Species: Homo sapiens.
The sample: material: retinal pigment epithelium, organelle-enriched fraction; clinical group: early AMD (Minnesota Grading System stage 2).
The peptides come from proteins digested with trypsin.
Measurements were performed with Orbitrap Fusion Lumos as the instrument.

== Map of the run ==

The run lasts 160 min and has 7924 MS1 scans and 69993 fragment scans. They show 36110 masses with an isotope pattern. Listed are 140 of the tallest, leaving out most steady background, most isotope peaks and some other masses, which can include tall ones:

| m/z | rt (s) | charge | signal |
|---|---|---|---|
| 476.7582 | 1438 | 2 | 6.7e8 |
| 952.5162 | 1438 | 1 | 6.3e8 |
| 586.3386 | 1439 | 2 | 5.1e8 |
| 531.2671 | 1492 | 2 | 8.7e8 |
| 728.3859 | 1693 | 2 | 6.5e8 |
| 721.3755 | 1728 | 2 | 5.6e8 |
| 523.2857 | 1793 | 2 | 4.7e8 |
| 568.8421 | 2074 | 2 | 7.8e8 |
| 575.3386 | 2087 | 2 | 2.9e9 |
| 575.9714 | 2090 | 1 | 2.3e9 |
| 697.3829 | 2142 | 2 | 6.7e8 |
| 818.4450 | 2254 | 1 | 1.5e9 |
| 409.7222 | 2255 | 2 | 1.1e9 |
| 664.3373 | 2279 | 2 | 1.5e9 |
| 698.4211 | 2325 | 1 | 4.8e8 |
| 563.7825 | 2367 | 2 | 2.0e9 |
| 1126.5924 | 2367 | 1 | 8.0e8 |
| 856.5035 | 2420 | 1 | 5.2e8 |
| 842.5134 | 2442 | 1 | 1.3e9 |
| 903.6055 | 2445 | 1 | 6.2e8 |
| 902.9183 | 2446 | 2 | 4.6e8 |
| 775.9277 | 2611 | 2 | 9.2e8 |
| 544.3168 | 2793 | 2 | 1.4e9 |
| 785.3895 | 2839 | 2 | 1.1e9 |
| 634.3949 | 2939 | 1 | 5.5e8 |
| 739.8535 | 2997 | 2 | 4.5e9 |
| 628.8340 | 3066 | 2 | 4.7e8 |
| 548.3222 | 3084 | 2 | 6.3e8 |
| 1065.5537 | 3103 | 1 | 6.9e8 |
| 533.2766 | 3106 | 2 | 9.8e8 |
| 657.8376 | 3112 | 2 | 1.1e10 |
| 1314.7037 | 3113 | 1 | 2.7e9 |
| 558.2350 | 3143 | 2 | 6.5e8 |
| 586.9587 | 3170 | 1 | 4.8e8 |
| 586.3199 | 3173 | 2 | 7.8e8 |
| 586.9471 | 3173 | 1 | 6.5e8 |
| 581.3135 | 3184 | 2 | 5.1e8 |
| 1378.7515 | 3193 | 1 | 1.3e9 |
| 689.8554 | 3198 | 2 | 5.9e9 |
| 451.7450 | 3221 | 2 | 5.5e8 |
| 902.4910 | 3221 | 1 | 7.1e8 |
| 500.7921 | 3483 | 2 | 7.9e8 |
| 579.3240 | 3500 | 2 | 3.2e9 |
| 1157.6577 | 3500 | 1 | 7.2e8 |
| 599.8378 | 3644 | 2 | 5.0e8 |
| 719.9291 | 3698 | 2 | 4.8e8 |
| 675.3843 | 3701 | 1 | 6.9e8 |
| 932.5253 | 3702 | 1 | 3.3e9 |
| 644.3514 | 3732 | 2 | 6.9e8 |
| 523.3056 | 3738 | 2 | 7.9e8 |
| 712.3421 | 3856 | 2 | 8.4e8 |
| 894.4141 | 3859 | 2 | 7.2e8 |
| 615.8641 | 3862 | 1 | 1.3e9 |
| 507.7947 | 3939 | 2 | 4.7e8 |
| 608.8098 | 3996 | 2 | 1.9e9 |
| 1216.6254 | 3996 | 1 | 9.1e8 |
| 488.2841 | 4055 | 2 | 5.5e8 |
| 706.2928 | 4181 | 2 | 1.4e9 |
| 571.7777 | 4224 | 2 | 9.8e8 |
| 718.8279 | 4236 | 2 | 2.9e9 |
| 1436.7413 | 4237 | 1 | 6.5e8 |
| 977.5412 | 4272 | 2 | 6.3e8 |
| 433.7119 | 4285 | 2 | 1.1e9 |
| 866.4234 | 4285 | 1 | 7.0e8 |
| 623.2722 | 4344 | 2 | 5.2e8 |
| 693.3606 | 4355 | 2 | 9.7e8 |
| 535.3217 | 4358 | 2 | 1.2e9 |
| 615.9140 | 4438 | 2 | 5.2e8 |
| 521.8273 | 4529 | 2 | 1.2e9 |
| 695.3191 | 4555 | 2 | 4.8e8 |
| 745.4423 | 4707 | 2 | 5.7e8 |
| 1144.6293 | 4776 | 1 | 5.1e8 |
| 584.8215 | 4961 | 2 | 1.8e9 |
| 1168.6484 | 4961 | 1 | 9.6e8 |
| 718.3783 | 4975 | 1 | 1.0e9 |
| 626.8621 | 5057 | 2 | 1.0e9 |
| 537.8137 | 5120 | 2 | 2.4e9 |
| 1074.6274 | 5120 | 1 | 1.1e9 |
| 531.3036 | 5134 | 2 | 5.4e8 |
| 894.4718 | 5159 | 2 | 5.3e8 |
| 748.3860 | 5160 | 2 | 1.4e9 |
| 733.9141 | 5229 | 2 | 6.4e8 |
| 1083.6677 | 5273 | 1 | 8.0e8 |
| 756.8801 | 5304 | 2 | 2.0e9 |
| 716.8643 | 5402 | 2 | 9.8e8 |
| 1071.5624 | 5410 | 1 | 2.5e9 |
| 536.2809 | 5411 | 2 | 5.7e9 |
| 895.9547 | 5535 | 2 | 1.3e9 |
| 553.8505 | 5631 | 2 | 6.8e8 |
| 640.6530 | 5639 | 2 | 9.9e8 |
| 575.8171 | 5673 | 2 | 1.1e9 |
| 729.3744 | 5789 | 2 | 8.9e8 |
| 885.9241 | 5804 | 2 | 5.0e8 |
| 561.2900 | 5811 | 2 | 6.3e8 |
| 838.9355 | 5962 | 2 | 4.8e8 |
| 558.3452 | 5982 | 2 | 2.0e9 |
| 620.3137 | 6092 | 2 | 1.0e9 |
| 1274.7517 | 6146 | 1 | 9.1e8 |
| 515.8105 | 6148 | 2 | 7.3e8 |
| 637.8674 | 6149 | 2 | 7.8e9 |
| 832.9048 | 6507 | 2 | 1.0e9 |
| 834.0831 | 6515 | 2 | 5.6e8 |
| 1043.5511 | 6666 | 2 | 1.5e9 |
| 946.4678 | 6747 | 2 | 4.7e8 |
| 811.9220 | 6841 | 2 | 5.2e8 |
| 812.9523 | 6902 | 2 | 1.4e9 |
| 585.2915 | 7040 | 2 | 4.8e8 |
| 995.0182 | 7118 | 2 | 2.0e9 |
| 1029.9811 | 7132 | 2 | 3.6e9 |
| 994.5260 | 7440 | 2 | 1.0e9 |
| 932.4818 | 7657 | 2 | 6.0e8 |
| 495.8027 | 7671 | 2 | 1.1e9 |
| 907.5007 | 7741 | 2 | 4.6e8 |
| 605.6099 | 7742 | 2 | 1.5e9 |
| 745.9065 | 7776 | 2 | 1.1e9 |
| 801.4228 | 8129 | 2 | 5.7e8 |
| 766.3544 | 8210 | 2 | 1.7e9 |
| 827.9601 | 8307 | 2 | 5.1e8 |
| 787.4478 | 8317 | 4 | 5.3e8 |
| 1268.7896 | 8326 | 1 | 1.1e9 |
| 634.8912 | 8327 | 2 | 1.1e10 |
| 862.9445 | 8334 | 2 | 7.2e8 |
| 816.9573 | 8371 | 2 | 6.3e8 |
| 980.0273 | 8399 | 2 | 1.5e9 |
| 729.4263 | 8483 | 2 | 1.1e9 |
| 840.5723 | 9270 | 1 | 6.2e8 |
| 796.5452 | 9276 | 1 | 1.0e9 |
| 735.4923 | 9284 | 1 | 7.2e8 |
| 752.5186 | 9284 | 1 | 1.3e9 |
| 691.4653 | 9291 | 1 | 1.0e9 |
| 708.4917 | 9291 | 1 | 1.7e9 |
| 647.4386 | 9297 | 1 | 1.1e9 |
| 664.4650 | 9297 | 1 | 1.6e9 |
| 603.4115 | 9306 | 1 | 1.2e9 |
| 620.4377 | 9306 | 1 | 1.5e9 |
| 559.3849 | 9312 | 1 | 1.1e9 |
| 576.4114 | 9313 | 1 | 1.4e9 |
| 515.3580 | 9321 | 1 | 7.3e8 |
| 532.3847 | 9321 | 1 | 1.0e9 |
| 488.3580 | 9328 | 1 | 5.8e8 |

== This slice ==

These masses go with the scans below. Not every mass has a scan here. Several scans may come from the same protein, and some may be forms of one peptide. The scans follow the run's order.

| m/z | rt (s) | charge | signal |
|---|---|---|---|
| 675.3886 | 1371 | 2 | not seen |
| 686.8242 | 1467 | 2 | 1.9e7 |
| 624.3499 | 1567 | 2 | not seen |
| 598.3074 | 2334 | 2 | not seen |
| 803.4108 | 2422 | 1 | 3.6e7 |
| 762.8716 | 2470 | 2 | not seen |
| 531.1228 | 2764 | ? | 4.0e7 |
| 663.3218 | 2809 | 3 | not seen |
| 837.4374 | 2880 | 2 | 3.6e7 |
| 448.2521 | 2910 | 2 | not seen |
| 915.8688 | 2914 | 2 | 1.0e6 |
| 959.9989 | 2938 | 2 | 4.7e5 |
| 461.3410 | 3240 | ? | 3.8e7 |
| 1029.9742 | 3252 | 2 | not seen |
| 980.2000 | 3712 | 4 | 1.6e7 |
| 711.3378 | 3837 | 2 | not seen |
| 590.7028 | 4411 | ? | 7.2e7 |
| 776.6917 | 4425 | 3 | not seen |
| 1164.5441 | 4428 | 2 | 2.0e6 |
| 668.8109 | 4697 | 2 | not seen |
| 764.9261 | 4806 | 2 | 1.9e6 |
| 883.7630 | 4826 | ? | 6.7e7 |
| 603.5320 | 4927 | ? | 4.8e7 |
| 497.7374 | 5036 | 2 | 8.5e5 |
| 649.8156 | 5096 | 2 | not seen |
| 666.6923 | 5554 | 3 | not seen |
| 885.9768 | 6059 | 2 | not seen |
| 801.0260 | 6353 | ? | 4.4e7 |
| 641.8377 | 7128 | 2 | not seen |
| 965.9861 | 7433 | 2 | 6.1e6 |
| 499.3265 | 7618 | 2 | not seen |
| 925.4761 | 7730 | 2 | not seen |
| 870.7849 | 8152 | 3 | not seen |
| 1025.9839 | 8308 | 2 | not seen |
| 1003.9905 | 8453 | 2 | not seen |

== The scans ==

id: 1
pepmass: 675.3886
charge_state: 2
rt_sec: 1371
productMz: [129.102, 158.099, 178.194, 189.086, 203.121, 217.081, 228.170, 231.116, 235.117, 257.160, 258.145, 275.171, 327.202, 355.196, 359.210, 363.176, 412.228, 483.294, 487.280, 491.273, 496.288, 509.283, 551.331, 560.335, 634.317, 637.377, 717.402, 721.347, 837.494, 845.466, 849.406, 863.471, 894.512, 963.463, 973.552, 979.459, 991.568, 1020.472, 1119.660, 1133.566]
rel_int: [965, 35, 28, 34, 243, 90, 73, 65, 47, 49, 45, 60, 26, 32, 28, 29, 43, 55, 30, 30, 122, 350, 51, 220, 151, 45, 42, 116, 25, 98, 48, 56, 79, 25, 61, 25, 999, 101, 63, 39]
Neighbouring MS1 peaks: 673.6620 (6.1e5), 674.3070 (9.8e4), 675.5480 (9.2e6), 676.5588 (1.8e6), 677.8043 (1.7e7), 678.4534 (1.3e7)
Sequence: MVKPGSIKPHQK
Confidence in the match: 99%
Next best: none in contention
Protein: Elongation factor Tu, mitochondrial (TUFM, P49411)
Assignments: y2 at 275.171, y3 at 412.228, y4 at 509.283, y5 at 637.377, y7 at 837.494, y8 at 894.512, y9 at 991.568, y9^2+ at 496.288, y10 at 1119.660, y10^2+ at 560.335, b2 at 231.116, b3 at 359.210, y1-18 at 129.102, y2-18 at 257.160, y2-17 at 258.145, y4-18 at 491.273, y9-18 at 973.552, y9-18^2+ at 487.280, y10-18^2+ at 551.331, a2 at 203.121, internal-VK at 228.170, internal-PH at 235.117, internal-PGSI at 355.196, internal-PHQ at 363.176, internal-PGSIK at 483.294

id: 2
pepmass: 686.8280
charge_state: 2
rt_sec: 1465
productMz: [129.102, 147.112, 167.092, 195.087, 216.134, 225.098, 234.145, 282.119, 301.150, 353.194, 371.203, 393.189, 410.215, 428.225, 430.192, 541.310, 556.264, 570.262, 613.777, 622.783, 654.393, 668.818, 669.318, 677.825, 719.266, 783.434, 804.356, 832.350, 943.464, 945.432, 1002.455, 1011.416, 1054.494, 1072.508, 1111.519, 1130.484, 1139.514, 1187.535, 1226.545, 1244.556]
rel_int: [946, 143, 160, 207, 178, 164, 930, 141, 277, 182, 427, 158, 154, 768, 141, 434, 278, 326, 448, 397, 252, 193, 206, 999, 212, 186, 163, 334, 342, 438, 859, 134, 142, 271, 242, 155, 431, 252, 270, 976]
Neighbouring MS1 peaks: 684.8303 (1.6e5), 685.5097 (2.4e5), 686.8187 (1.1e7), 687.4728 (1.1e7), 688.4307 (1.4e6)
Sequence: KGDEC(cam)ELLGHSK
Confidence in the match: 99%
Next best: none in contention
Protein: Elongation factor Tu, mitochondrial (TUFM, P49411)
Assignments: y1 at 147.112, y2 at 234.145, y3 at 371.203, y4 at 428.225, y5 at 541.310, y6 at 654.393, y7 at 783.434, y8 at 943.464, y9 at 1072.508, y10 at 1187.535, y11 at 1244.556, y11^2+ at 622.783, b3 at 301.150, b4 at 430.192, b6 at 719.266, b7 at 832.350, b8 at 945.432, b9 at 1002.455, b10 at 1139.514, b10^2+ at 570.262, b11 at 1226.545, b11^2+ at 613.777, y1-18 at 129.102, y2-18 at 216.134, y3-18 at 353.194, y4-18 at 410.215, y9-18 at 1054.494, a7 at 804.356, a10 at 1111.519, parent-18^2+ at 677.825, internal-GH-28 at 167.092, internal-GH at 195.087, internal-HS at 225.098, internal-GHS at 282.119

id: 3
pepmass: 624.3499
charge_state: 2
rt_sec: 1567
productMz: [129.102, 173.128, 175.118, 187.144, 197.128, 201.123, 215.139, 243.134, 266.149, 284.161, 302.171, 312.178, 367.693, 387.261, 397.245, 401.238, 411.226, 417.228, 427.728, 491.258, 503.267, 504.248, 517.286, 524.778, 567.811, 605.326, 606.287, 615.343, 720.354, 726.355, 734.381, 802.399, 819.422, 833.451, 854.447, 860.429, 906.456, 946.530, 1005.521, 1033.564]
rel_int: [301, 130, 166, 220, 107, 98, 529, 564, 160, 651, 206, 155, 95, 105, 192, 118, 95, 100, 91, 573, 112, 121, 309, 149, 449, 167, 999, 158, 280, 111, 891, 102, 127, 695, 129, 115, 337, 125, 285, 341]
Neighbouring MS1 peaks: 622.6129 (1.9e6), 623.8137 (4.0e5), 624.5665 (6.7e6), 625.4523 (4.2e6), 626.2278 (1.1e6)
Sequence: ITSIVKDSSAAR
Confidence in the match: 99%
Next best: none in contention
Protein: Syntenin-1 (SDCBP, O00560)
Assignments: y1 at 175.118, y5 at 491.258, y6 at 606.287, y7 at 734.381, y7^2+ at 367.693, y8 at 833.451, y8^2+ at 417.228, y9 at 946.530, y10 at 1033.564, y10^2+ at 517.286, y11^2+ at 567.811, b2 at 215.139, b3 at 302.171, b2-18 at 197.128, b3-18 at 284.161, b4-18 at 397.245, a2 at 187.144, parent-18^2+ at 615.343, internal-SI-28 at 173.128, internal-SI at 201.123, internal-TSIV at 401.238
Apparently also in the isolation window: LEVSVDSDQKK, 2+, precursor 624.33. Ions: b2 at 243.134, y5 at 605.326, y6 at 720.354, y7 at 819.422, y8 at 906.456, y9 at 1005.521

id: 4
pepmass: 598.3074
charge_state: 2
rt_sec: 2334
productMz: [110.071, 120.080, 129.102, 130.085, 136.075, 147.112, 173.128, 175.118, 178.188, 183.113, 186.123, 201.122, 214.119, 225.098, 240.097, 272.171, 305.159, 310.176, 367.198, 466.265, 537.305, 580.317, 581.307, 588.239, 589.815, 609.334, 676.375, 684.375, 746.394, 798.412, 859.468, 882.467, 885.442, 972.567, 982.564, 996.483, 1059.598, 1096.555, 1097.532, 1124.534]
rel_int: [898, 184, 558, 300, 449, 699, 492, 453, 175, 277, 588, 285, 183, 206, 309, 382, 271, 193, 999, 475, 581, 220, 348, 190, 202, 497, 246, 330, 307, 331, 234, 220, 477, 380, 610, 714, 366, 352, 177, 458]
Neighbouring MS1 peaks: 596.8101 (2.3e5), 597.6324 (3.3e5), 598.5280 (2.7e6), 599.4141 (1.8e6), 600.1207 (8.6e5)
Sequence: VT(-h2o)QSNFAVGYK
Confidence in the match: 90%
Next best: none in contention
Protein: Non-selective voltage-gated ion channel VDAC1 (VDAC1, P21796)
Assignments: y1 at 147.112, y2 at 310.176, y3 at 367.198, y4 at 466.265, y5 at 537.305, y6 at 684.375, y7 at 798.412, y8 at 885.442, y10 at 1096.555, b2 at 183.113, y1-18 at 129.102, y1-17 at 130.085, y9-17 at 996.483, imm. F at 120.080, imm. Y at 136.075

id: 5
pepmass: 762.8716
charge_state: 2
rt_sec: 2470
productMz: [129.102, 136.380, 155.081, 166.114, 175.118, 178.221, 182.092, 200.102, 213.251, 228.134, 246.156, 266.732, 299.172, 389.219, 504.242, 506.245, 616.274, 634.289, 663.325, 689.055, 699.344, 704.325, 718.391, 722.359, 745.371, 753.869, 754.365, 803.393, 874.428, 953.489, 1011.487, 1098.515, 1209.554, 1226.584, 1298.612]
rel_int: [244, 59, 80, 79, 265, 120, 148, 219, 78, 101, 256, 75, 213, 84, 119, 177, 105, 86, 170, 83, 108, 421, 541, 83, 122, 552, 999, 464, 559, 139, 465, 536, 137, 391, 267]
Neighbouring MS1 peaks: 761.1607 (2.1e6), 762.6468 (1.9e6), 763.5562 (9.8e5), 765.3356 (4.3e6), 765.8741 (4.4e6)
Sequence: QAVQSHAVAEEEAR
Confidence in the match: 99%
Next best: none in contention
Protein: MICOS complex subunit MIC60 (IMMT, Q16891)
Assignments: y1 at 175.118, y2 at 246.156, y4 at 504.242, y6 at 704.325, y7 at 803.393, y8 at 874.428, y9 at 1011.487, y9^2+ at 506.245, y10 at 1098.515, y11 at 1226.584, y12^2+ at 663.325, b2 at 200.102, b3 at 299.172, b7 at 722.359, y11-17 at 1209.554, b2-18 at 182.092, b6-17 at 634.289, parent-18^2+ at 753.869, parent-17^2+ at 754.365, internal-VQ at 228.134

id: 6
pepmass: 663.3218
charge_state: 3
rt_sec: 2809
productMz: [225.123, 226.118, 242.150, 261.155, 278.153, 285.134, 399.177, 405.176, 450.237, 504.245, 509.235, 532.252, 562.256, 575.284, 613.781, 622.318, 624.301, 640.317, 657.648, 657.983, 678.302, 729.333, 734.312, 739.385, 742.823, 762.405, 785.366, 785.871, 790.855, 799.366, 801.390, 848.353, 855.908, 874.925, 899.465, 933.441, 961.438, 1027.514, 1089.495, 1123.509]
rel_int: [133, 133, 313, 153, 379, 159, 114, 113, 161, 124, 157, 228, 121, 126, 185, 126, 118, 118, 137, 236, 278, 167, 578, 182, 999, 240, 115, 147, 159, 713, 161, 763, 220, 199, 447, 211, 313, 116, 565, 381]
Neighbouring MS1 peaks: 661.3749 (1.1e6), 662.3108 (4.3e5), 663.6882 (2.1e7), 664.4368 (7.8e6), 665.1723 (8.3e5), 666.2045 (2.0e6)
Sequence: RPYDSDNLQHEELLMK
Confidence in the match: 99%
Next best: none in contention
Protein: ELMO domain-containing protein 2 (ELMOD2, Q8IZ81)
Assignments: y2 at 278.153, y6 at 762.405, y7 at 899.465, y7^2+ at 450.237, b4 at 532.252, b6 at 734.312, b7 at 848.353, b8 at 961.438, b9 at 1089.495, b10^2+ at 613.781, b11^2+ at 678.302, b12^2+ at 742.823, b13^2+ at 799.366, b14^2+ at 855.908, b13-17^2+ at 790.855, a8 at 933.441, parent-17^3+ at 657.648, internal-HEEL at 509.235, parent-17^3+ iso1 at 657.983
Apparently also in the isolation window: LQFHNVKPEC(cam)LEAYNK, 3+, precursor 664.00. Ions: b2 at 242.150, y2 at 261.155, y5 at 624.301, b5 at 640.317, b6 at 739.385, y9 at 1123.509

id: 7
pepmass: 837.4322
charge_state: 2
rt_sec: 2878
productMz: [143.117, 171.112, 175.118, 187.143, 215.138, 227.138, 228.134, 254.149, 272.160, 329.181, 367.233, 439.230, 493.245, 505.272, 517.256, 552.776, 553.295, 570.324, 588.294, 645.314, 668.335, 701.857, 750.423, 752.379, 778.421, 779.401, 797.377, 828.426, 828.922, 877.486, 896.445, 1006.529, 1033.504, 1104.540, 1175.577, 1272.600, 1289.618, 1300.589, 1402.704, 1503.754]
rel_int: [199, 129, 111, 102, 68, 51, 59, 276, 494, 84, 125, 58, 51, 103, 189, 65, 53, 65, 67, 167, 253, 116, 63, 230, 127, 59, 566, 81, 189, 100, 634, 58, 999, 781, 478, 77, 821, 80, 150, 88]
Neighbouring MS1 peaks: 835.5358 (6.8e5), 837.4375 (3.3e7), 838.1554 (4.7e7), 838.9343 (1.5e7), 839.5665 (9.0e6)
Sequence: GITINAAHVEYSTAAR
Confidence in the match: 99%
Next best: none in contention
Protein: Elongation factor Tu, mitochondrial (TUFM, P49411)
Assignments: y1 at 175.118, y5 at 505.272, y6 at 668.335, y7 at 797.377, y8 at 896.445, y9 at 1033.504, y9^2+ at 517.256, y10 at 1104.540, y10^2+ at 552.776, y11 at 1175.577, y11^2+ at 588.294, y12 at 1289.618, y12^2+ at 645.314, y13 at 1402.704, y13^2+ at 701.857, y14 at 1503.754, y14^2+ at 752.379, b2 at 171.112, b3 at 272.160, b6 at 570.324, b8 at 778.421, b9 at 877.486, b10 at 1006.529, y12-17 at 1272.600, b3-18 at 254.149, b4-18 at 367.233, b6-17 at 553.295, a2 at 143.117, a8 at 750.423, parent-18^2+ at 828.426, parent-17^2+ at 828.922, internal-IT-28 at 187.143, internal-IT at 215.138, internal-IN at 228.134, internal-TIN at 329.181

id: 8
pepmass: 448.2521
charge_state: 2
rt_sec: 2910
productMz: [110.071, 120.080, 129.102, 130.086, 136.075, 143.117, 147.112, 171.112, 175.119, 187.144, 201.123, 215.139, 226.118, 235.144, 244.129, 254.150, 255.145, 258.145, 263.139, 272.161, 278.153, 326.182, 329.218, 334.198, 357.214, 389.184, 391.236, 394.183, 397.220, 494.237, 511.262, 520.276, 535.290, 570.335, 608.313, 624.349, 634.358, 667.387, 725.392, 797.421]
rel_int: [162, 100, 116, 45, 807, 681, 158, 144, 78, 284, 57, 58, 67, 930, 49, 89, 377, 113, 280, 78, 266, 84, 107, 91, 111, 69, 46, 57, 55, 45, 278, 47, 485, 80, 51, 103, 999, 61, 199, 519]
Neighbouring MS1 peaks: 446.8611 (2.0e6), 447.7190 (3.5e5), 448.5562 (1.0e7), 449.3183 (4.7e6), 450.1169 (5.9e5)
Compared with scan 7, the neutral mass is about 778.36 Da lighter. Shared peaks include scan 7's b2 and b3. Shifted by that mass: scan 7's y9 to 255.145 (y2 here), y10 to 326.182 (y3 here), y11 to 397.220 (y4 here), y12 to 511.262 (y5 here), y13 to 624.349 (y6 here).
Sequence: GITINAAHV
Confidence in the match: 99%
Next best: none in contention
Protein: Elongation factor Tu, mitochondrial (TUFM, P49411)
Assignments: y2 at 255.145, y3 at 326.182, y4 at 397.220, y5 at 511.262, y6 at 624.349, y7 at 725.392, b2 at 171.112, b3 at 272.161, y5-17 at 494.237, b3-18 at 254.150, a2 at 143.117, internal-NAAH at 394.183, imm. H at 110.071

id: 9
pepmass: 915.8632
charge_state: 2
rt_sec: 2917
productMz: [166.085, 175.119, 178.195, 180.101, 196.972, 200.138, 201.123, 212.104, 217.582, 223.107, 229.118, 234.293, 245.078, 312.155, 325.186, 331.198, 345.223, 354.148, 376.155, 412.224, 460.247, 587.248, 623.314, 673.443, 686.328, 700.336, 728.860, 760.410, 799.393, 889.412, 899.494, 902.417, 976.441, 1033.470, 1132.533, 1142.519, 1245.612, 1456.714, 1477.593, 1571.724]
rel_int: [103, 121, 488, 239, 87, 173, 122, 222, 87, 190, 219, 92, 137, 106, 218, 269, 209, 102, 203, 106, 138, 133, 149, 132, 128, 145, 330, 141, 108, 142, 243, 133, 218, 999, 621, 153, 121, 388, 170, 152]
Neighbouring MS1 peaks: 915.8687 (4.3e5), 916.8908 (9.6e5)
Sequence: VEAKEESEESDEDMGF
Confidence in the match: 90%
Next best: none in contention
Protein: Large ribosomal subunit protein uL10 (RPLP0, P05388) (or a close relative)
Assignments: y1 at 166.085, y2 at 223.107, y3 at 354.148, b2 at 229.118, b6 at 686.328, b8 at 902.417, b13 at 1477.593, a2 at 201.123

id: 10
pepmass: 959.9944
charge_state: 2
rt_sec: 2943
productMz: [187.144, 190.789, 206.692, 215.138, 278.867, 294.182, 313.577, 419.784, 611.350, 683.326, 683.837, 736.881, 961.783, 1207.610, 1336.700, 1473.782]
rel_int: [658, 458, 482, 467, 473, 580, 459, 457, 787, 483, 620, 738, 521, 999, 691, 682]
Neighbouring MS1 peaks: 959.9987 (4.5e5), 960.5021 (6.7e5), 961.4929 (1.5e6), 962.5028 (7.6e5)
Sequence: TITMHKDSTGHVGFIFK
Confidence in the match: 90%
Next best: none in contention
Protein: Syntenin-1 (SDCBP, O00560)
Assignments: y2 at 294.182, y5 at 611.350, y11 at 1207.610, y13^2+ at 736.881, b2 at 215.138, b13^2+ at 683.326, a2 at 187.144

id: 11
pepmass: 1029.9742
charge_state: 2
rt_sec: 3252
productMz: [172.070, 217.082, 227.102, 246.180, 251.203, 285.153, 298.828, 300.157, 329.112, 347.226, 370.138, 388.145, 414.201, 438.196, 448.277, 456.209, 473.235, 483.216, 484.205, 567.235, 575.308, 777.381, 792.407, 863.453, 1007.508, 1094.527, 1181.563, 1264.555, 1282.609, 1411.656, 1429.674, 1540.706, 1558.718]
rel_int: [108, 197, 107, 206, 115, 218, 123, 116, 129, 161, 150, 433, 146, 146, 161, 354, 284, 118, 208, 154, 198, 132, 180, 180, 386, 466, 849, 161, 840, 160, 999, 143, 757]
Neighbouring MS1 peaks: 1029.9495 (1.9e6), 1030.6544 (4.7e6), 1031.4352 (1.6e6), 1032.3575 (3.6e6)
Sequence: SENGLEFTSSGSANTETTKV
Confidence in the match: 99%
Next best: none in contention
Protein: Non-selective voltage-gated ion channel VDAC1 (VDAC1, P21796)
Assignments: y2 at 246.180, y3 at 347.226, y4 at 448.277, y7 at 792.407, y8 at 863.453, y10 at 1007.508, y11 at 1094.527, y12 at 1181.563, y13 at 1282.609, y14 at 1429.674, y15 at 1558.718, b2 at 217.082, b4 at 388.145, y14-18 at 1411.656, y15-18 at 1540.706, b4-18 at 370.138, b5-18 at 483.216, b5-17 at 484.205, internal-NG at 172.070, internal-NGL at 285.153, internal-GLE at 300.157

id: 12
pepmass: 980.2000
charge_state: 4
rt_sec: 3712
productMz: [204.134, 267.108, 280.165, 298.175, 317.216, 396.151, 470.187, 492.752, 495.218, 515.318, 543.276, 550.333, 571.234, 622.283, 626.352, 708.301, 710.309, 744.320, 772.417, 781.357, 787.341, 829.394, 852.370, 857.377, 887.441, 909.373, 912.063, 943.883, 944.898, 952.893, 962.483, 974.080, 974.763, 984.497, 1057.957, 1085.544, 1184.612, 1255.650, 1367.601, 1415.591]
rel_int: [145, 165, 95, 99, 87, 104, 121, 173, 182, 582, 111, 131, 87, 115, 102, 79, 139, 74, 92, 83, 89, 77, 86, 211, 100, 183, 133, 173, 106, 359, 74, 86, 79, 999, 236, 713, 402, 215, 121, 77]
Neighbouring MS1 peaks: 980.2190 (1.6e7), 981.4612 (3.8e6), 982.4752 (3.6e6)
Sequence: no peptide assigned

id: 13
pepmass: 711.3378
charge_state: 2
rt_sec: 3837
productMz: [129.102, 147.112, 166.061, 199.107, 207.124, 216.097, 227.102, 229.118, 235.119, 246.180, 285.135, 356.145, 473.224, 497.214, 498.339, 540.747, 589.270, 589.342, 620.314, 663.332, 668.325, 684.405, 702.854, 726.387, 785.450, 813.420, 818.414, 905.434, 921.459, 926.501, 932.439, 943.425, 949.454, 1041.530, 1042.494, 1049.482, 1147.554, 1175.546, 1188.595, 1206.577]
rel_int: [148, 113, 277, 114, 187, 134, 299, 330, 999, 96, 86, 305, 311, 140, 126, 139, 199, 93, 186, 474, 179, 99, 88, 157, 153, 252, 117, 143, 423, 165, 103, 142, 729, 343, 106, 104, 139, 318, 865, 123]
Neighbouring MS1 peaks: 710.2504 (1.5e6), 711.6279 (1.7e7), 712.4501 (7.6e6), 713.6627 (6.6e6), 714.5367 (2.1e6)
Sequence: TNTFRPTMPEEV
Confidence in the match: 85%
Next best: something unlisted (15%)
Protein: Autotaxin (ENPP2, Q13822)
Assignments: y4 at 473.224, y10 at 1206.577, b2 at 216.097, b5 at 620.314, b7 at 818.414, b8 at 949.454, b10 at 1175.546, y2-18 at 229.118, a8 at 921.459, a10 at 1147.554, internal-PEE at 356.145

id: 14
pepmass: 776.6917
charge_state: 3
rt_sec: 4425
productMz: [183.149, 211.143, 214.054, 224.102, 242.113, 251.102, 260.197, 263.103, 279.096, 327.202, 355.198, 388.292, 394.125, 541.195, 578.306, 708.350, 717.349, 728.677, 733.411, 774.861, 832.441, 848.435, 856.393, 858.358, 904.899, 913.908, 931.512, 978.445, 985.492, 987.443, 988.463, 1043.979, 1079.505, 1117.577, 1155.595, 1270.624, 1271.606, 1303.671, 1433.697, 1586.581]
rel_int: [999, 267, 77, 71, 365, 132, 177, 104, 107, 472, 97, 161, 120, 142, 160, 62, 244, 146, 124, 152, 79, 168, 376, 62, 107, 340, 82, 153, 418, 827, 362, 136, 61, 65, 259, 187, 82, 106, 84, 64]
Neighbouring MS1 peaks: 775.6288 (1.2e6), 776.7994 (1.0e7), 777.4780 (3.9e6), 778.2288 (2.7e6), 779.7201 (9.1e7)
Sequence: SGPIFDYDYDGLHDTEDKIK
Confidence in the match: 99%
Next best: none in contention
Protein: Autotaxin (ENPP2, Q13822)
Assignments: y2 at 260.197, y3 at 388.292, y6 at 733.411, y7 at 848.435, y8 at 985.492, y10 at 1155.595, y10^2+ at 578.306, y11 at 1270.624, y12 at 1433.697, y12^2+ at 717.349, y13^2+ at 774.861, y14^2+ at 856.393, y15^2+ at 913.908, y16^2+ at 987.443, y17^2+ at 1043.979, y18^3+ at 728.677, b3 at 242.113, b4 at 355.198, y12-18^2+ at 708.350, y15-18^2+ at 904.899, y16-18^2+ at 978.445, b3-18 at 224.102, a4 at 327.202, internal-PI-28 at 183.149, internal-PI at 211.143, internal-DY-28 at 251.102, internal-FD at 263.103, internal-DY at 279.096, internal-DYD at 394.125, internal-FDYD at 541.195

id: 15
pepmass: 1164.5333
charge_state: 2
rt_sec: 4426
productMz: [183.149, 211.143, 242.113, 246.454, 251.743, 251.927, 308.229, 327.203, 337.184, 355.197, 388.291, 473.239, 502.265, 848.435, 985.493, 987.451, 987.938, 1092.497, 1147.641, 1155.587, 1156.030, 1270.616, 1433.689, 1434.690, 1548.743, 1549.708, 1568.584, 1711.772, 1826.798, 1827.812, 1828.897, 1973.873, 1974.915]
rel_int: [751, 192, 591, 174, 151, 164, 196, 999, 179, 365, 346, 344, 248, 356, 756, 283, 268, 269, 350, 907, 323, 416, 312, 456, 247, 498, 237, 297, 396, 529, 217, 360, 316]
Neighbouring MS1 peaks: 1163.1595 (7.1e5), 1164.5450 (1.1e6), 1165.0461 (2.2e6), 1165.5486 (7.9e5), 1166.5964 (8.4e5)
The same neutral mass as scan 14, at another charge and at about the same time. Shared peaks include scan 14's b3, b4, y3, y7, y8, y11 and y12.
Sequence: SGPIFDYDYDGLHDTEDKIK
Confidence in the match: 99%
Next best: none in contention
Protein: Autotaxin (ENPP2, Q13822)
Assignments: y3 at 388.291, y7 at 848.435, y8 at 985.493, y11 at 1270.616, y12 at 1433.689, y14 at 1711.772, y15 at 1826.798, y16 at 1973.873, b3 at 242.113, b4 at 355.197, b5 at 502.265, b4-18 at 337.184, a4 at 327.203, parent-17^2+ at 1156.030, internal-PI-28 at 183.149, internal-PI at 211.143, internal-PIFD at 473.239, y12 iso1 at 1434.690, y15 iso1 at 1827.812

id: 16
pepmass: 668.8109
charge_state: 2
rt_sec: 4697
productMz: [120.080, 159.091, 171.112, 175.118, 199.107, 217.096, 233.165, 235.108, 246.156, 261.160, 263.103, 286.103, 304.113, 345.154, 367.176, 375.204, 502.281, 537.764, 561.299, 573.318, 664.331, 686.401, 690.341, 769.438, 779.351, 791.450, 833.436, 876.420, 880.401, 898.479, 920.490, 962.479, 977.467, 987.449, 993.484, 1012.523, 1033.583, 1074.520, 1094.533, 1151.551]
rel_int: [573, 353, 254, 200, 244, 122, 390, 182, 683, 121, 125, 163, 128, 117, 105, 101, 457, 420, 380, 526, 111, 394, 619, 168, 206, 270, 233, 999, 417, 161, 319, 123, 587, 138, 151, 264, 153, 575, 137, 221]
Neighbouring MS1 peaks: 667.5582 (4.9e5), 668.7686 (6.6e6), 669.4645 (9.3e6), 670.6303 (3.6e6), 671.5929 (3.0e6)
Sequence: FDPTWESLDAR
Confidence in the match: 99%
Next best: none in contention
Protein: Plasma alpha-L-fucosidase (FUCA2, Q9BTY2)
Assignments: y1 at 175.118, y2 at 246.156, y5 at 561.299, y6 at 690.341, y7 at 876.420, y8 at 977.467, y9 at 1074.520, y9^2+ at 537.764, b2 at 263.103, a2 at 235.108, internal-PT-28 at 171.112, internal-PT at 199.107, imm. F at 120.080, imm. W at 159.091

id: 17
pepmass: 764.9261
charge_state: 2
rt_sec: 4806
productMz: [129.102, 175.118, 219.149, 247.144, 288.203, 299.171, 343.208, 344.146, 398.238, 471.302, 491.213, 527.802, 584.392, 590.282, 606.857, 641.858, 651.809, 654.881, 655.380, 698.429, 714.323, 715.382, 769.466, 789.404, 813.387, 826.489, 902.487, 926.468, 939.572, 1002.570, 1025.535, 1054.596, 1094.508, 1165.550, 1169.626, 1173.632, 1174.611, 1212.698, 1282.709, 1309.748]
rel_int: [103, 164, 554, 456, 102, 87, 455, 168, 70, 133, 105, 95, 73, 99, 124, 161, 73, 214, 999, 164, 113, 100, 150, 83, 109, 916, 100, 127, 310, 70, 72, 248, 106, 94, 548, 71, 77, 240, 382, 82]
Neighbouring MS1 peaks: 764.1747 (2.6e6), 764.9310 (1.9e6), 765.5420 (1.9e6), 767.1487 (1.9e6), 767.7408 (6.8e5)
Sequence: VFLDDIGANLKPAR
Confidence in the match: 99%
Next best: none in contention
Protein: Bifunctional epoxide hydrolase 2 (EPHX2, P34913)
Assignments: y1 at 175.118, y3 at 343.208, y4 at 471.302, y5 at 584.392, y6 at 698.429, y7 at 769.466, y8 at 826.489, y9 at 939.572, y10 at 1054.596, y10^2+ at 527.802, y11 at 1169.626, y12 at 1282.709, y12^2+ at 641.858, b2 at 247.144, b5 at 590.282, a2 at 219.149, internal-ANL at 299.171, internal-LDD at 344.146, internal-FLDD at 491.213

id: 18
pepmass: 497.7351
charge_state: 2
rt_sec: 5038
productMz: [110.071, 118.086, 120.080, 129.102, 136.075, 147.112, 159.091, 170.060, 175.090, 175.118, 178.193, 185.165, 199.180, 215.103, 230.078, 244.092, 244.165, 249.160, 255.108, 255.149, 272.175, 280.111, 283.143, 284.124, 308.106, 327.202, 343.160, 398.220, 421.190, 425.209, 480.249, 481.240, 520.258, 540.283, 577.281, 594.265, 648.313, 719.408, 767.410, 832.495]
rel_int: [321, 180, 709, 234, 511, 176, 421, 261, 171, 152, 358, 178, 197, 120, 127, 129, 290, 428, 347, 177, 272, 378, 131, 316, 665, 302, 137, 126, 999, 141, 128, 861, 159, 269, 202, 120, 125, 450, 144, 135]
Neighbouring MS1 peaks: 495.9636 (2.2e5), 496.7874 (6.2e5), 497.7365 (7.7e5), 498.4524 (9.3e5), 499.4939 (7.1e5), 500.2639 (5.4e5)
Sequence: C(cam)FIVGADNV
Confidence in the match: 99%
Next best: none in contention
Protein: Large ribosomal subunit protein uL10 (RPLP0, P05388) (or a close relative)
Assignments: y1 at 118.086, b2 at 308.106, b3 at 421.190, b4 at 520.258, b5 at 577.281, b6 at 648.313, y2-17 at 215.103, a2 at 280.111, internal-GAD at 244.092, internal-VGAD at 343.160, imm. F at 120.080

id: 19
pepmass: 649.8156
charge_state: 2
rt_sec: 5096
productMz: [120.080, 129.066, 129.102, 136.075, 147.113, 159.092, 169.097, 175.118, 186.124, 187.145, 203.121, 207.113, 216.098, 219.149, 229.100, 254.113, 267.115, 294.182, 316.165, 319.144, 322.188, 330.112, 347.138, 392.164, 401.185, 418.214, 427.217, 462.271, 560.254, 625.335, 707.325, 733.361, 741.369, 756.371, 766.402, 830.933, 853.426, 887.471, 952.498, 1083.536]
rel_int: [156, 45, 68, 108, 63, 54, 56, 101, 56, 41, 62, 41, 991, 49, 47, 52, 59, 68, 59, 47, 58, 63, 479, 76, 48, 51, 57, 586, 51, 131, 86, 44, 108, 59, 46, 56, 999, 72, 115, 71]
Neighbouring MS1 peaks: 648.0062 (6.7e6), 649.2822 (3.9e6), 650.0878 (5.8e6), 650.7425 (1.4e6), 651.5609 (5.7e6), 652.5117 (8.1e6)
Sequence: TNMVPMYPAFK
Confidence in the match: 99%
Next best: none in contention
Protein: Autotaxin (ENPP2, Q13822)
Assignments: y1 at 147.113, y2 at 294.182, y4 at 462.271, y5 at 625.335, y6 at 756.371, y7 at 853.426, y7^2+ at 427.217, y8 at 952.498, y9 at 1083.536, b2 at 216.098, b3 at 347.138, y1-18 at 129.102, b3-17 at 330.112, a3 at 319.144, internal-PA at 169.097, internal-PM at 229.100, internal-PAF at 316.165, internal-PMY at 392.164, internal-PMYPA at 560.254, internal-PMYPAF at 707.325, imm. F at 120.080, imm. Y at 136.075

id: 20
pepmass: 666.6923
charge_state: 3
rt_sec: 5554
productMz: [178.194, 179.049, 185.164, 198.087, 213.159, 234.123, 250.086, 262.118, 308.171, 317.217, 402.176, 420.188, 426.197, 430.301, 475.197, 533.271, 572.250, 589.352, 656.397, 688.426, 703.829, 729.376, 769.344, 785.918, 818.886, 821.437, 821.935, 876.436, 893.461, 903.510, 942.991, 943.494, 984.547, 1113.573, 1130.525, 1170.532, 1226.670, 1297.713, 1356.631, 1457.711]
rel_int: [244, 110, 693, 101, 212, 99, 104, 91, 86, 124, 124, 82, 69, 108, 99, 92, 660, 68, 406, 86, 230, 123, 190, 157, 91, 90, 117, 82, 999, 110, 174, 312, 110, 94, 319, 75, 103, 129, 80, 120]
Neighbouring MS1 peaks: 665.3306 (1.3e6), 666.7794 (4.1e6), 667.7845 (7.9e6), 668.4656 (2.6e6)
Sequence: IVGSALC(cam)ALEGRDPELGLK
Confidence in the match: 99%
Next best: none in contention
Protein: Elongation factor Tu, mitochondrial (TUFM, P49411)
Assignments: y3 at 317.217, y4 at 430.301, y6 at 656.397, y9 at 984.547, y10 at 1113.573, y11 at 1226.670, y12 at 1297.713, y13^2+ at 729.376, y14^2+ at 785.918, y15^2+ at 821.437, y17^2+ at 893.461, y18^2+ at 942.991, b2 at 213.159, a2 at 185.164, y15^2+ iso1 at 821.935, y18^2+ iso1 at 943.494

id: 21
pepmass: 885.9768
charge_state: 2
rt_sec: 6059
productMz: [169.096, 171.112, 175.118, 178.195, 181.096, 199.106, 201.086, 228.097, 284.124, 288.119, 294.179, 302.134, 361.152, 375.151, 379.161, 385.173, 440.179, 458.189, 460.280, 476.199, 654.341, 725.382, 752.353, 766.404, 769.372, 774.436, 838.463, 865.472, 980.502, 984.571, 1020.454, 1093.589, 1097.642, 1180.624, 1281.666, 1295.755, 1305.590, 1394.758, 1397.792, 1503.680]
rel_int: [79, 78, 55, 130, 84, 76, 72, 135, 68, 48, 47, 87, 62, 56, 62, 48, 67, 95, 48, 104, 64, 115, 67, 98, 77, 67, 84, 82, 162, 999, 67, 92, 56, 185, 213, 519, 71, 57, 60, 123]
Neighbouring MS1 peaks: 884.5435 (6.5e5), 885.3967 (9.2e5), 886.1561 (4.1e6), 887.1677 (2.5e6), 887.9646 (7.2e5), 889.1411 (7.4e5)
Sequence: SSAETPTIPLGSAVEAIK
Confidence in the match: 90%
Next best: none in contention
Protein: MICOS complex subunit MIC60 (IMMT, Q16891)
Assignments: y4 at 460.280, y8 at 774.436, y10 at 984.571, y13 at 1295.755, b4 at 375.151, b5 at 476.199, b3-18 at 228.097, b5-18 at 458.189, b8-18 at 769.372, internal-LG at 171.112, internal-TP-18 at 181.096, internal-TP at 199.106, internal-AE at 201.086, internal-AET-18 at 284.124, internal-SAE at 288.119, internal-AET at 302.134

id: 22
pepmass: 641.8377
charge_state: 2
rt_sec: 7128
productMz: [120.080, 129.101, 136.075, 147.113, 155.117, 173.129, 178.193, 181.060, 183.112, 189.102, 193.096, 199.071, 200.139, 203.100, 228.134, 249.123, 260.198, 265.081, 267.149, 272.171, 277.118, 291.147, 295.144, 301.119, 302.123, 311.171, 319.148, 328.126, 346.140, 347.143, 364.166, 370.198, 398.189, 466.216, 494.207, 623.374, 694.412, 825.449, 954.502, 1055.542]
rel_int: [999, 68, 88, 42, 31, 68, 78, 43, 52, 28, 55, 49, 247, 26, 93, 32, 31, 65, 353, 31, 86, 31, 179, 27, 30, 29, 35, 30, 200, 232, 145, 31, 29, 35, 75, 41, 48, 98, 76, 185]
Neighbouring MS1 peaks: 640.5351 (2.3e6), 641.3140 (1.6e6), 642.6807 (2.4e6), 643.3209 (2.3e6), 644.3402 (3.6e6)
Sequence: NLTEMAYSLLK
Confidence in the match: 99%
Next best: none in contention
Protein: ELMO domain-containing protein 2 (ELMOD2, Q8IZ81)
Assignments: y1 at 147.113, y2 at 260.198, y5 at 623.374, y6 at 694.412, y7 at 825.449, y8 at 954.502, y9 at 1055.542, b2 at 228.134, y1-18 at 129.101, b3-18 at 311.171, a2 at 200.139, imm. Y at 136.075

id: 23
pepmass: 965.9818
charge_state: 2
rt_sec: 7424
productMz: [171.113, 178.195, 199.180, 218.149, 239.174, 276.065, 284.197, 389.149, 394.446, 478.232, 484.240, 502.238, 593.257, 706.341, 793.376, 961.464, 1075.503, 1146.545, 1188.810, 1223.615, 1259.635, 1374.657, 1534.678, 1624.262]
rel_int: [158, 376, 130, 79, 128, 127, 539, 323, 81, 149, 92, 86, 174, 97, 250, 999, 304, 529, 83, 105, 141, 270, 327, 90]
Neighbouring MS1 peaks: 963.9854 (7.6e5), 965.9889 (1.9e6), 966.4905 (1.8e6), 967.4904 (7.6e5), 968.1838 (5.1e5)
Sequence: GIIIC(cam)DIANPASLDEMAK
Confidence in the match: 99%
Next best: none in contention
Protein: Saccharopine dehydrogenase-like oxidoreductase (SCCPDH, Q8NBX0)
Assignments: y2 at 218.149, y4 at 478.232, y5 at 593.257, y6 at 706.341, y7 at 793.376, y9 at 961.464, y10 at 1075.503, y11 at 1146.545, y12 at 1259.635, y13 at 1374.657, y14 at 1534.678, b2 at 171.113, b3 at 284.197, internal-C(cam)D at 276.065, internal-IC(cam)D at 389.149, internal-PASLD at 484.240

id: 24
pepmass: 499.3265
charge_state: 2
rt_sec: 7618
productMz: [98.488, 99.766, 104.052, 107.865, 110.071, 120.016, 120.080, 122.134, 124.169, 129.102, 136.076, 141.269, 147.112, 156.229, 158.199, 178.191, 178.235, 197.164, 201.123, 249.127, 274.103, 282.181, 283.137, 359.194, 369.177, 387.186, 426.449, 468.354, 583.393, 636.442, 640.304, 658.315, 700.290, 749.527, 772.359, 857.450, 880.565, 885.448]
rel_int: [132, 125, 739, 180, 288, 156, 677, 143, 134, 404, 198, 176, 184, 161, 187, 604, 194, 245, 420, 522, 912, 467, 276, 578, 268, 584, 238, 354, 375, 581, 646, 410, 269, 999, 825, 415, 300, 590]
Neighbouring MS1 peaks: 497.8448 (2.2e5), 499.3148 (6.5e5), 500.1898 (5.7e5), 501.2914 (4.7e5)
Sequence: KILIPALMV
Confidence in the match: 98%
Next best: none in contention
Protein: Bifunctional epoxide hydrolase 2 (EPHX2, P34913)
Assignments: y2 at 249.127, b4 at 468.354, b6 at 636.442, b7 at 749.527, b8 at 880.565, internal-IPA at 282.181, imm. M at 104.052

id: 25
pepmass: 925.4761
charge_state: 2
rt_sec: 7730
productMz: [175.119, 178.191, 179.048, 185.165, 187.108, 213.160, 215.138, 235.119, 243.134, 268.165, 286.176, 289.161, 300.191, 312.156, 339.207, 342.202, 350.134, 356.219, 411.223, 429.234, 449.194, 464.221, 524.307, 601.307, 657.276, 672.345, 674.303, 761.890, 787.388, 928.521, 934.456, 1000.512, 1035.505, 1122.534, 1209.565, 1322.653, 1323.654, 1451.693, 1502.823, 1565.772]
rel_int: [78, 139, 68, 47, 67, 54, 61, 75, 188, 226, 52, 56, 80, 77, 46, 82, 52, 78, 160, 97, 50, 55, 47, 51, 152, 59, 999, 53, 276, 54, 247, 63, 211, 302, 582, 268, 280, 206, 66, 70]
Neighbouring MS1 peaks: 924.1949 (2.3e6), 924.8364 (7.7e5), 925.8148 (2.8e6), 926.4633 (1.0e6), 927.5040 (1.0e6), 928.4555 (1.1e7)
Sequence: VSVLELSSTFLPQC(cam)NR
Confidence in the match: 99%
Next best: none in contention
Protein: Glycerol-3-phosphate acyltransferase 1, mitochondrial (GPAM, Q9HCL2)
Assignments: y1 at 175.119, y2 at 289.161, y3 at 449.194, y5 at 674.303, y6 at 787.388, y7 at 934.456, y8 at 1035.505, y9 at 1122.534, y10 at 1209.565, y11 at 1322.653, y12 at 1451.693, b2 at 187.108, b3 at 286.176, y5-17 at 657.276, b3-18 at 268.165, internal-VL-28 at 185.165, internal-VL at 213.160, internal-LE-28 at 215.138, internal-LE at 243.134, internal-SVL at 300.191, internal-VLE at 342.202, internal-LEL at 356.219, internal-SVLE at 429.234, y11 iso1 at 1323.654

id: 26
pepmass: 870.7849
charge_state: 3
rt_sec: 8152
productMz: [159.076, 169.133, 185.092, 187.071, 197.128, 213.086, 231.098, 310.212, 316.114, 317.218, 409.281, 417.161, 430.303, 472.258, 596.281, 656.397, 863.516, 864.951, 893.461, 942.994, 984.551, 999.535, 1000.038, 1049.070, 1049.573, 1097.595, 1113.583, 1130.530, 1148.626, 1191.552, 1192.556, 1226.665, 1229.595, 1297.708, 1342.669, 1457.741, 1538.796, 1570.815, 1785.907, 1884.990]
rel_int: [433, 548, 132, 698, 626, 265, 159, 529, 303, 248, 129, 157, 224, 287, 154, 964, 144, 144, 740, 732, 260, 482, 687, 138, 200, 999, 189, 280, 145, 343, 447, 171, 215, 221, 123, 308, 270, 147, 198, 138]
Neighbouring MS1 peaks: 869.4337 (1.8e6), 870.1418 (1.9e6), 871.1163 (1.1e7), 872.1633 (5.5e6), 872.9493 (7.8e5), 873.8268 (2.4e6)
Compared with scan 20, the neutral mass is about 612.28 Da heavier. The peaks in common include that scan's y4, y6, y9, y10, y11, y12, y17^2+ and y18^2+.
Sequence: GEETPVIVGSALC(cam)ALEGRDPELGLK
Confidence in the match: 99%
Next best: none in contention
Protein: Elongation factor Tu, mitochondrial (TUFM, P49411)
Assignments: y3 at 317.218, y4 at 430.303, y6 at 656.397, y9 at 984.551, y10 at 1113.583, y11 at 1226.665, y12 at 1297.708, y13 at 1457.741, y14 at 1570.815, y16^2+ at 864.951, y17 at 1785.907, y17^2+ at 893.461, y18 at 1884.990, y18^2+ at 942.994, y19^2+ at 999.535, y20^2+ at 1049.070, y21^2+ at 1097.595, b2 at 187.071, b3 at 316.114, b4 at 417.161, a2 at 159.076, internal-PV-28 at 169.133, internal-DP-28 at 185.092, internal-PV at 197.128, internal-DP at 213.086, internal-ET at 231.098, internal-PVI at 310.212, internal-PVIV at 409.281, y19^2+ iso1 at 1000.038, y20^2+ iso1 at 1049.573

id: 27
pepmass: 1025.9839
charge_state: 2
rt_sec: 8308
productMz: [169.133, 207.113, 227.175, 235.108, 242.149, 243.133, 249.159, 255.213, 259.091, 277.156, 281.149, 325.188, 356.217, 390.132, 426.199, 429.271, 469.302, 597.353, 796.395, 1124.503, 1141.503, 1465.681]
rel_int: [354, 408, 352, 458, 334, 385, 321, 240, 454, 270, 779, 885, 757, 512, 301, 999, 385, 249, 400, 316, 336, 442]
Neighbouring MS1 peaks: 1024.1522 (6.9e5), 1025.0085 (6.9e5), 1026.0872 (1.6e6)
Sequence: YLYENLEESPVQYAAYV
Confidence in the match: 90%
Next best: none in contention
Protein: Saccharopine dehydrogenase-like oxidoreductase (SCCPDH, Q8NBX0)
Assignments: y2 at 281.149, b2 at 277.156, b6 at 796.395, b9 at 1141.503, b12 at 1465.681, a2 at 249.159, internal-PVQ at 325.188

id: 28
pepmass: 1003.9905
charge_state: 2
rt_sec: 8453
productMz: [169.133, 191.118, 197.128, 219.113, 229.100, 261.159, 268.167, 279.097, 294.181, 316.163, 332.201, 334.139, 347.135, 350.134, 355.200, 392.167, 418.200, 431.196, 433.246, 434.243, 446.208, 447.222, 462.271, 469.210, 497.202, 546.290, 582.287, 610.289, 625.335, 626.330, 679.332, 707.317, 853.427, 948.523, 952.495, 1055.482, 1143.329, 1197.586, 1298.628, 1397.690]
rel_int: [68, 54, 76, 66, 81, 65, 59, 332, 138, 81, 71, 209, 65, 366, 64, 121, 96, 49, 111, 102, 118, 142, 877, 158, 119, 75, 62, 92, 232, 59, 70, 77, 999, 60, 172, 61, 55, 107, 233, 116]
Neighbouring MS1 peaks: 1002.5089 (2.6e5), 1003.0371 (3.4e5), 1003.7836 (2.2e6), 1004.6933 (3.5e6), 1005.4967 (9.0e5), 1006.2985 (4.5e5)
Against scan 19, the neutral mass is about 708.35 Da heavier. The peaks in common include that scan's y2, y4, y5, y7 and y8. Moved by the same mass: that scan's b3 to 1055.482 (b9 here).
Sequence: YDAFLVTNMVPMYPAFK
Confidence in the match: 99%
Next best: none in contention
Protein: Autotaxin (ENPP2, Q13822)
Assignments: y2 at 294.181, y4 at 462.271, y5 at 625.335, y7 at 853.427, y8 at 952.495, y10 at 1197.586, y11 at 1298.628, y12 at 1397.690, b2 at 279.097, b3 at 350.134, b4 at 497.202, b5 at 610.289, b9 at 1055.482, a4 at 469.210, internal-VP-28 at 169.133, internal-AF-28 at 191.118, internal-VP at 197.128, internal-AF at 219.113, internal-PM at 229.100, internal-FL at 261.159, internal-PAF at 316.163, internal-DAF at 334.139, internal-TNM at 347.135, internal-VTNM at 446.208, internal-DAFL at 447.222, internal-PMYPAF at 707.317

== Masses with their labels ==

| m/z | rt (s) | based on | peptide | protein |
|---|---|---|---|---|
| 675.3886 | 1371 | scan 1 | MVKPGSIKPHQK | TUFM |
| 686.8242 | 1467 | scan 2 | KGDEC(cam)ELLGHSK | TUFM |
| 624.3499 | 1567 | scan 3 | ITSIVKDSSAAR | SDCBP |
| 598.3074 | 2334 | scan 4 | VT(-h2o)QSNFAVGYK | VDAC1 |
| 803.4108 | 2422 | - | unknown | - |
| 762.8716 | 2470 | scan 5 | QAVQSHAVAEEEAR | IMMT |
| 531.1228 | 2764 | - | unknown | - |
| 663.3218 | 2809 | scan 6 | RPYDSDNLQHEELLMK | ELMOD2 |
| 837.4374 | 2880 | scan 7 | GITINAAHVEYSTAAR | TUFM |
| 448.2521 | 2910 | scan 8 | GITINAAHV | TUFM |
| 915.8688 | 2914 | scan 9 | VEAKEESEESDEDMGF | RPLP0 (or a close relative) |
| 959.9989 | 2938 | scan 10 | TITMHKDSTGHVGFIFK | SDCBP |
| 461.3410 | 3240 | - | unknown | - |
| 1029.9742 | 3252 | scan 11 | SENGLEFTSSGSANTETTKV | VDAC1 |
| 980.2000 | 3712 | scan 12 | unknown | - |
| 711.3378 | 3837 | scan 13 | TNTFRPTMPEEV | ENPP2 |
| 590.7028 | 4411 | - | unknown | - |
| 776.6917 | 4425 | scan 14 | SGPIFDYDYDGLHDTEDKIK | ENPP2 |
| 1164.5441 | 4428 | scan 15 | SGPIFDYDYDGLHDTEDKIK | ENPP2 |
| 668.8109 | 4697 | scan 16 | FDPTWESLDAR | FUCA2 |
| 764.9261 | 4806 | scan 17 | VFLDDIGANLKPAR | EPHX2 |
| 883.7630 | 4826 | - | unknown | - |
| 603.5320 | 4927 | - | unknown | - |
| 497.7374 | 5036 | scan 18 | C(cam)FIVGADNV | RPLP0 (or a close relative) |
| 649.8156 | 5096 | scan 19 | TNMVPMYPAFK | ENPP2 |
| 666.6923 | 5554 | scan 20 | IVGSALC(cam)ALEGRDPELGLK | TUFM |
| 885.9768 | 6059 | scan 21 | SSAETPTIPLGSAVEAIK | IMMT |
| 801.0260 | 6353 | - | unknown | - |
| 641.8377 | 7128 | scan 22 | NLTEMAYSLLK | ELMOD2 |
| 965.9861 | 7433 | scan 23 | GIIIC(cam)DIANPASLDEMAK | SCCPDH |
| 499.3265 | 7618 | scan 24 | KILIPALMV | EPHX2 |
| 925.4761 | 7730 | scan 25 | VSVLELSSTFLPQC(cam)NR | GPAM |
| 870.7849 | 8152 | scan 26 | GEETPVIVGSALC(cam)ALEGRDPELGLK | TUFM |
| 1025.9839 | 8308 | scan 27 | YLYENLEESPVQYAAYV | SCCPDH |
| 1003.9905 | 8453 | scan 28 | YDAFLVTNMVPMYPAFK | ENPP2 |

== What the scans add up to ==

- Scans 1, 2, 7, 8, 20 and 26: 6 peptides of Elongation factor Tu, mitochondrial (TUFM, P49411). These scans cover residues 108-123, 213-237, 289-300 and 343-354 of its 455 residues.
- Scans 3 and 10: 2 peptides of Syntenin-1 (SDCBP, O00560). These scans cover residues 198-214 and 218-229 of its 298 residues.
- Scans 4 and 11: 2 peptides of Non-selective voltage-gated ion channel VDAC1 (VDAC1, P21796). These scans cover residues 35-54 and 164-174 of its 283 residues.
- Scans 5 and 21: 2 peptides of MICOS complex subunit MIC60 (IMMT, Q16891). These scans cover residues 551-564 and 583-600 of its 758 residues.
- Scans 6 and 22: 2 peptides of ELMO domain-containing protein 2 (ELMOD2, Q8IZ81). These scans cover residues 118-133 and 210-220 of its 293 residues.
- Scans 9 and 18: 2 peptides of Large ribosomal subunit protein uL10 (RPLP0, P05388). These scans cover residues 27-35 and 298-313 of its 317 residues. Each could also come from a close relative.
- Scans 13, 14, 15, 19 and 28: 4 peptides of Autotaxin (ENPP2, Q13822). These scans cover residues 537-548, 694-710 and 735-754 of its 863 residues.
- Scans 17 and 24: 2 peptides of Bifunctional epoxide hydrolase 2 (EPHX2, P34913). These scans cover residues 181-194 and 483-491 of its 555 residues.
- Scans 23 and 27: 2 peptides of Saccharopine dehydrogenase-like oxidoreductase (SCCPDH, Q8NBX0). These scans cover residues 73-90 and 262-278 of its 429 residues.